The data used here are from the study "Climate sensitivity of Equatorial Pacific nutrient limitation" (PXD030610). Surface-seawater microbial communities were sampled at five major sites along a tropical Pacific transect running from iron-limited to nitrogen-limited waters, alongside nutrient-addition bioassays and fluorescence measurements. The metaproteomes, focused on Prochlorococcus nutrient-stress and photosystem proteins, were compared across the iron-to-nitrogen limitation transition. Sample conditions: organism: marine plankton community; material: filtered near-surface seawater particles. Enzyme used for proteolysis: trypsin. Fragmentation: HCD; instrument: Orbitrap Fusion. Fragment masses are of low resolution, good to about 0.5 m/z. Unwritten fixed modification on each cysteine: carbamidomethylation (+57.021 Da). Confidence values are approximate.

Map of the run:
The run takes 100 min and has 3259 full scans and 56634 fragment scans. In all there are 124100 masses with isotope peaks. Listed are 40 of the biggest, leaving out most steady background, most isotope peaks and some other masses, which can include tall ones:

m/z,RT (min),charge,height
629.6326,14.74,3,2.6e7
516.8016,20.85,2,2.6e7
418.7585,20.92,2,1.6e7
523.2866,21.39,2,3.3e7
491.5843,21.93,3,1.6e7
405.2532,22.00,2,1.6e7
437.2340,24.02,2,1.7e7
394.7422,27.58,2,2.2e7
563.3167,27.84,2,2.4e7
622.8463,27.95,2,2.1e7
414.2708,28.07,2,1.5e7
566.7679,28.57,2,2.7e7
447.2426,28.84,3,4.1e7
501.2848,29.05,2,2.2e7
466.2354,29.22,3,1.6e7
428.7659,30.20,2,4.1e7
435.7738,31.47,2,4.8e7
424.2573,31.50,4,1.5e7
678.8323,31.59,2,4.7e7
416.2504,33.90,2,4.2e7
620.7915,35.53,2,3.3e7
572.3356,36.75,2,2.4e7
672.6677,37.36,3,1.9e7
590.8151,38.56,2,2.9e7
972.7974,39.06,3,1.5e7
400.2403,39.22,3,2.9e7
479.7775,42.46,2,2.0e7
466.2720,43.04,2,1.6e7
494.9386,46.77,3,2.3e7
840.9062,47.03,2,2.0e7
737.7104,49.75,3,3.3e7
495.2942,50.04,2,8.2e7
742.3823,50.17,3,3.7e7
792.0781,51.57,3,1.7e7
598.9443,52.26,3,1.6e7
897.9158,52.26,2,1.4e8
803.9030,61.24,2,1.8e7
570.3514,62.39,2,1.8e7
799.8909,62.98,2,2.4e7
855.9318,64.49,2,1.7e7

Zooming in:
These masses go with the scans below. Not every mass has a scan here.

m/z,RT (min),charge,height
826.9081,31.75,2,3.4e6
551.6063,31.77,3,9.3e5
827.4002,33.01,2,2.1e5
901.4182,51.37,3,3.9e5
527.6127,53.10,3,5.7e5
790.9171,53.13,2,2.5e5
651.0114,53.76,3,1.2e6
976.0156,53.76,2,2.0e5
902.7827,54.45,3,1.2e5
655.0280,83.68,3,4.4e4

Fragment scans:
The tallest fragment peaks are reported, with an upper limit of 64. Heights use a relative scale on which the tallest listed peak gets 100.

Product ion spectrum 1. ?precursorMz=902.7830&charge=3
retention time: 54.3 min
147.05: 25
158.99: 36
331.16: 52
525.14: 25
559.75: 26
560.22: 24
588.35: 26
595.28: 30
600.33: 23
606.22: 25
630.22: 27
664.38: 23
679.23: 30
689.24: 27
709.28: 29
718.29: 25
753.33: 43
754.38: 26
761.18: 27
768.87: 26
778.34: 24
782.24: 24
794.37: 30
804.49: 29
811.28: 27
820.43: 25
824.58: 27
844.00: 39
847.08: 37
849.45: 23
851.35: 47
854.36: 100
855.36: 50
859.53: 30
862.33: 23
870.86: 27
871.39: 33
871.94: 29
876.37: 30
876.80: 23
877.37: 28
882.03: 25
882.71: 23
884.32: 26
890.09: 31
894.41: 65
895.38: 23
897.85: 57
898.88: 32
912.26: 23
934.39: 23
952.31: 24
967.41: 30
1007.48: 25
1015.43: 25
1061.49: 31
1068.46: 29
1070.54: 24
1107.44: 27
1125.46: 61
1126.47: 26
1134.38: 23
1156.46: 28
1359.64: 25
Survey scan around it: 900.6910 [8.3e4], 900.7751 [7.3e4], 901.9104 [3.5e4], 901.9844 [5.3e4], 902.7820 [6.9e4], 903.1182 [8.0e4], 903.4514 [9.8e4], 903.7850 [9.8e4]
Proposed sequence: not identified

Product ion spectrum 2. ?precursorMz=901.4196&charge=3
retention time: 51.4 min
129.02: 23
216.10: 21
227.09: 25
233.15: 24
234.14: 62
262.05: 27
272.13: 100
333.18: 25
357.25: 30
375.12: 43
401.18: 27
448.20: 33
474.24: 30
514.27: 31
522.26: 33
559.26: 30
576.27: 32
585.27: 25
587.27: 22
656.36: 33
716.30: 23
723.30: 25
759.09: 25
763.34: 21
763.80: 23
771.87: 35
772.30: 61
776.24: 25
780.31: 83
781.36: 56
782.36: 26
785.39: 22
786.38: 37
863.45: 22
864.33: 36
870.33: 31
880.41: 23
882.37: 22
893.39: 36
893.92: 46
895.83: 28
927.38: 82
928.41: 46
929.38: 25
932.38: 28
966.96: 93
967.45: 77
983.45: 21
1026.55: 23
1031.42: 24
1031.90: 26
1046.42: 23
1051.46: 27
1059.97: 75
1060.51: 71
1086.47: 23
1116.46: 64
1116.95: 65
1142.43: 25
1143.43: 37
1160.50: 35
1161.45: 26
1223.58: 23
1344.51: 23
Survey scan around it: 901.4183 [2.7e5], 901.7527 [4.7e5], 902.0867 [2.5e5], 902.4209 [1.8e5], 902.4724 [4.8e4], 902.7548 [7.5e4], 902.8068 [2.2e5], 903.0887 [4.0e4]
Proposed sequence: no confident match

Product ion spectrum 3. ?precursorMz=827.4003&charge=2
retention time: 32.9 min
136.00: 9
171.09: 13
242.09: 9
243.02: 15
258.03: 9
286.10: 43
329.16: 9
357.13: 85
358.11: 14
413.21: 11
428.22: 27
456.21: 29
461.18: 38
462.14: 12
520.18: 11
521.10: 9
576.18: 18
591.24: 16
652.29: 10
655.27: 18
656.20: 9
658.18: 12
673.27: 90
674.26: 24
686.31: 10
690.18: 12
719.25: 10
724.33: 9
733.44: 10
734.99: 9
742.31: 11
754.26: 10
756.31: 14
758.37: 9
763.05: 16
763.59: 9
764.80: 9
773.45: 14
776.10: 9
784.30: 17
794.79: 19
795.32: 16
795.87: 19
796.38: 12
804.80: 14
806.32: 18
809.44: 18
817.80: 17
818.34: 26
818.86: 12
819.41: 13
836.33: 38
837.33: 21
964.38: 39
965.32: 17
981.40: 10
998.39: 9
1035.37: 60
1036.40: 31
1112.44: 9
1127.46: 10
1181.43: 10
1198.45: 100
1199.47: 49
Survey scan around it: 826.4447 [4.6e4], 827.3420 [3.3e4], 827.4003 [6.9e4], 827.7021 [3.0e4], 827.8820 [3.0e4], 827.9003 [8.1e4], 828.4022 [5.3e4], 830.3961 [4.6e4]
Proposed sequence: AVDAVYAQYPN[Deamidated]GATGR
Assignment confidence: good, 95%
Explained peaks: 136.00 = immonium Y, 171.09 = b2, 258.03 = a3, 286.10 = b3, 329.16 = a4, 357.13 = b4, 358.11 = b4 13C, 428.22 = a5, 456.21 = b5, 461.18 = y5, 462.14 = y5 13C, 576.18 = y6, 591.24 = a6, 655.27 = y7-H2O, 673.27 = y7, 674.26 = y7 13C, 690.18 = b7, 742.31 = y14 2+, 836.33 = y8, 837.33 = y8 13C, 964.38 = y9, 965.32 = y9 13C, 981.40 = b9, 1035.37 = y10, 1036.40 = y10 13C, 1181.43 = y11-NH3, 1198.45 = y11, 1199.47 = y11 13C

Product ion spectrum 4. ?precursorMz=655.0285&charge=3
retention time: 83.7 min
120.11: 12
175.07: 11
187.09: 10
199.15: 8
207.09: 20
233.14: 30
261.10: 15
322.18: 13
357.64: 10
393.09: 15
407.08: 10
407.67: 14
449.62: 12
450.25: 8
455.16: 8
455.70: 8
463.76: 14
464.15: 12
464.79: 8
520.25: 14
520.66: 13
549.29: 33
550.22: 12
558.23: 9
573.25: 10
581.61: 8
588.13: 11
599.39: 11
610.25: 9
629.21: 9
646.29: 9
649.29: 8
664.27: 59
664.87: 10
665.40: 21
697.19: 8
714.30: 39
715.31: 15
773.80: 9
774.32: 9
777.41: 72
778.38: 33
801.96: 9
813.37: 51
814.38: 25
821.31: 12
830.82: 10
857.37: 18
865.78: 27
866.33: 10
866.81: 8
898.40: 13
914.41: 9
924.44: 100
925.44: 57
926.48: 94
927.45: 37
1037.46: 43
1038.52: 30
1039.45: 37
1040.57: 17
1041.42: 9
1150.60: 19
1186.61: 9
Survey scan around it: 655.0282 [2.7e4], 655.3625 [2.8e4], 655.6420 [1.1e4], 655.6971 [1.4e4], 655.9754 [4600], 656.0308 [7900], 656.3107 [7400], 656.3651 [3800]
Proposed sequence: D[Methyl]VNKQDVLLFIDNIFR
Assignment confidence: tentative, 45%
Other candidates: DVNK[Methyl]QDVLLFIDNIFR (speculative, 30%); DVNKQD[Methyl]VLLFIDNIFR (speculative, 10%)
Explained peaks, assuming the first: 120.11 = immonium F, 175.07 = y1, 322.18 = y2, 357.64 = b6 2+, 407.08 = b7 2+, 463.76 = b8 2+, 520.25 = b9 2+, 549.29 = y4, 550.22 = y4 13C, 599.39 = b5, 646.29 = y5-H2O, 649.29 = precursor-H2O 3+, 664.27 = y5, 697.19 = b6-NH3, 714.30 = b6, 715.31 = b6 13C, 777.41 = y6, 778.38 = y6 13C, 813.37 = b7, 814.38 = b7 13C, 821.31 = b14 2+, 924.44 = y7, 925.44 = y7 13C, 926.48 = b8, 927.45 = b8 13C, 1037.46 = y8, 1038.52 = y8 13C, 1039.45 = b9, 1040.57 = b9 13C, 1150.60 = y9, 1186.61 = b10

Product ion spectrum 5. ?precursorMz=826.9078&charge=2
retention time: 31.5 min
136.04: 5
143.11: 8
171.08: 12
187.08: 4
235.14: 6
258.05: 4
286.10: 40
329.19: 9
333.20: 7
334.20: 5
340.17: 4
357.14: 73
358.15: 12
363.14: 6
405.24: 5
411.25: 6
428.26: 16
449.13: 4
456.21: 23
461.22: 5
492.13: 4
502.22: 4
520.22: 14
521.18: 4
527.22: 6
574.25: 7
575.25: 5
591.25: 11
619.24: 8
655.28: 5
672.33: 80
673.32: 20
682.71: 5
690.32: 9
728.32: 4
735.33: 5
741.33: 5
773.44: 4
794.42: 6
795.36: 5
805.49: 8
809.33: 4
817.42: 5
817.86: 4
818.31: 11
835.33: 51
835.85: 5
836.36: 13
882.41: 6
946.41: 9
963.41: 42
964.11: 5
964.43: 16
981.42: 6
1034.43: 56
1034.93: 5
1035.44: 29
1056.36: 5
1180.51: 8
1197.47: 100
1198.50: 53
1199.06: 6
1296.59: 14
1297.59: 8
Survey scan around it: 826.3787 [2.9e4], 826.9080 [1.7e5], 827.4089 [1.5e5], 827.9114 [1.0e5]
Compared with scan 3, the neutral mass is about 0.99 Da lighter. Recurring here: that scan's b2, b3, b4, b5, b7, b9 and y5.
Proposed sequence: AVDAVYAQYPNGATGR
Assignment confidence: firm, 99%
Explained peaks: 136.04 = immonium Y, 143.11 = a2, 171.08 = b2, 258.05 = a3, 286.10 = b3, 329.19 = a4, 333.20 = y3, 357.14 = b4, 358.15 = b4 13C, 428.26 = a5, 456.21 = b5, 461.22 = y5, 575.25 = y6, 591.25 = a6, 619.24 = b6, 655.28 = y7-NH3, 672.33 = y7, 673.32 = y7 13C, 690.32 = b7, 817.42 = y8-H2O, 817.86 = precursor-H2O 2+, 835.33 = y8, 946.41 = y9-NH3, 963.41 = y9, 981.42 = b9, 1034.43 = y10, 1180.51 = y11-NH3, 1197.47 = y11, 1198.50 = y11 13C, 1296.59 = y12, 1297.59 = y12 13C

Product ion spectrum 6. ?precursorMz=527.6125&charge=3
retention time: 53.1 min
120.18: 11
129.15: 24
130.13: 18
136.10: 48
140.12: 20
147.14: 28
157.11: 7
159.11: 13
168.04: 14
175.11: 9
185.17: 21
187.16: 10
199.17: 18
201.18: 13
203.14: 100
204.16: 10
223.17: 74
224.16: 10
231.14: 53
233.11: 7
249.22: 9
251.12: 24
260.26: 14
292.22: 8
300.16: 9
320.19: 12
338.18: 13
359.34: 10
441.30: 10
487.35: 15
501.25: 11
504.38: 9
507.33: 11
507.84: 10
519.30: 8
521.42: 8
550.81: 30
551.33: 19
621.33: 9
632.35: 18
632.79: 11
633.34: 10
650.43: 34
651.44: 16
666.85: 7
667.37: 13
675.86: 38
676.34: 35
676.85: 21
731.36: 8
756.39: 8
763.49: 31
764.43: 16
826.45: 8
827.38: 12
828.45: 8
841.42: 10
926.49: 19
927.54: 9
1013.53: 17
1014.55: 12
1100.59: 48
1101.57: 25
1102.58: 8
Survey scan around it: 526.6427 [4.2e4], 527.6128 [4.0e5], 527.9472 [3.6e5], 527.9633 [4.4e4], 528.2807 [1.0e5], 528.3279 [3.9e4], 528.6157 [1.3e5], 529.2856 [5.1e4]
Proposed sequence: TESYSSYIYKVLK
Assignment confidence: firm, 99%
Explained peaks: 136.10 = immonium Y, 147.14 = y1, 203.14 = a2, 231.14 = b2, 260.26 = y2, 300.16 = b3-H2O, 359.34 = y3, 487.35 = y4, 507.33 = y8 2+, 550.81 = y9 2+, 632.79 = y10 2+, 650.43 = y5, 651.44 = y5 13C, 666.85 = y11-H2O 2+, 675.86 = y11 2+, 763.49 = y6, 764.43 = y6 13C, 926.49 = y7, 927.54 = y7 13C, 1013.53 = y8, 1014.55 = y8 13C, 1100.59 = y9, 1101.57 = y9 13C

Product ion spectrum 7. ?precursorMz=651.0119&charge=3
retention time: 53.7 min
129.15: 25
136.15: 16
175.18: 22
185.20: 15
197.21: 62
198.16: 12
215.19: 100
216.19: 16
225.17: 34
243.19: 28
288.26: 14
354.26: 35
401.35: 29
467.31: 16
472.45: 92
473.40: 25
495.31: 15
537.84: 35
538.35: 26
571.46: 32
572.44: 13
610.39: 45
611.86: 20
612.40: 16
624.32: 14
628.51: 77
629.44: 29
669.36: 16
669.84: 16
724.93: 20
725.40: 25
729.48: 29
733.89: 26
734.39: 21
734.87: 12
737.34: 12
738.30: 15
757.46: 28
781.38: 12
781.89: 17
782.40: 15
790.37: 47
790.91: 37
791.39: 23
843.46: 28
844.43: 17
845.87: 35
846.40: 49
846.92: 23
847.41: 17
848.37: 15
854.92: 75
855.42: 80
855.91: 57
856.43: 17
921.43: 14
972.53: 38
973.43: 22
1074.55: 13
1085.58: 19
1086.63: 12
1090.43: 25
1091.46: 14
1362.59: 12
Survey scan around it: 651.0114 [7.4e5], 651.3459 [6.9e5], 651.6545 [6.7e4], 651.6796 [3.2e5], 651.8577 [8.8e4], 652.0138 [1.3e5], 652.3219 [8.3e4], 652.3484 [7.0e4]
Proposed sequence: EIELEDHIENTGVALIR
Assignment confidence: firm, 99%
Explained peaks: 175.18 = y1, 215.19 = a2, 225.17 = b2-H2O, 243.19 = b2, 288.26 = y2, 354.26 = b3-H2O, 401.35 = y3, 467.31 = b4-H2O, 472.45 = y4, 473.40 = y4 13C, 571.46 = y5, 572.44 = y5 13C, 610.39 = y6-H2O, 611.86 = b10 2+ or y11 2+, 628.51 = y6, 629.44 = y6 13C, 669.36 = y12 2+, 724.93 = y13-H2O 2+, 729.48 = y7, 733.89 = y13 2+, 790.37 = y14 2+, 843.46 = y8, 844.43 = y8 13C, 855.42 = y15 2+, 972.53 = y9, 973.43 = y9 13C, 1085.58 = y10, 1086.63 = y10 13C

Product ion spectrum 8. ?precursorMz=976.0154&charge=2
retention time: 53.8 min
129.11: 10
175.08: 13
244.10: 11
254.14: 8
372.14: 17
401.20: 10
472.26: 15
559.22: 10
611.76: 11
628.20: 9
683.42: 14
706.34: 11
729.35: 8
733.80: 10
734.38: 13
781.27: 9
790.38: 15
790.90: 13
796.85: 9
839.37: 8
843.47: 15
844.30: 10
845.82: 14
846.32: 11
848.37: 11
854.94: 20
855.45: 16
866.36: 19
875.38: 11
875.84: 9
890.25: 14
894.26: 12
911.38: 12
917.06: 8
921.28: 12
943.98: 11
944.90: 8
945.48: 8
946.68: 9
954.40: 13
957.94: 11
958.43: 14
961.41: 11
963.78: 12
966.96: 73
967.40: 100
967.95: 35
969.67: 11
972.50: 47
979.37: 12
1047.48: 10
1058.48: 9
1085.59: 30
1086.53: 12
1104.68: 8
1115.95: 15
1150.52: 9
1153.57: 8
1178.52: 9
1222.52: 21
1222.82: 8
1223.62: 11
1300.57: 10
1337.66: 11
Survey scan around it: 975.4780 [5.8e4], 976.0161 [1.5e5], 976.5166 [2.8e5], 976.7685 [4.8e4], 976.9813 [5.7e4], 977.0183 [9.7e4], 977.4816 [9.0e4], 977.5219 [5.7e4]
Same neutral mass as scan 7, in a different charge state and at about the same time. Shared peaks include scan 7's y3, y4, y8, y9, y10, y13 2+, y14 2+ and y15 2+.
Proposed sequence: EIELEDHIENTGVALIR
Assignment confidence: firm, 99%
Explained peaks: 175.08 = y1, 372.14 = b3, 401.20 = y3, 472.26 = y4, 611.76 = y11 2+ or b10 2+, 729.35 = b6 or y7, 733.80 = y13 2+, 790.38 = y14 2+, 843.47 = y8, 844.30 = y8 13C, 848.37 = b7-H2O, 854.94 = y15 2+, 866.36 = b7, 961.41 = b8-H2O, 967.40 = precursor-H2O 2+, 972.50 = y9, 979.37 = b8, 1085.59 = y10, 1086.53 = y10 13C, 1222.52 = b10, 1337.66 = y12

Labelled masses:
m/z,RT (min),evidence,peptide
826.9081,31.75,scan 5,AVDAVYAQYPNGATGR
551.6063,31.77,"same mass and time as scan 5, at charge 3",AVDAVYAQYPNGATGR
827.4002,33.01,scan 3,AVDAVYAQYPN[Deamidated]GATGR
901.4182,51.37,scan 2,no label
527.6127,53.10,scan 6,TESYSSYIYKVLK
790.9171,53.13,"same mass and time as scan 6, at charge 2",TESYSSYIYKVLK
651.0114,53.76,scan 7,EIELEDHIENTGVALIR
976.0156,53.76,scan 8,EIELEDHIENTGVALIR
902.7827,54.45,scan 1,no label
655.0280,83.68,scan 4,D[Methyl]VNKQDVLLFIDNIFR (site uncertain)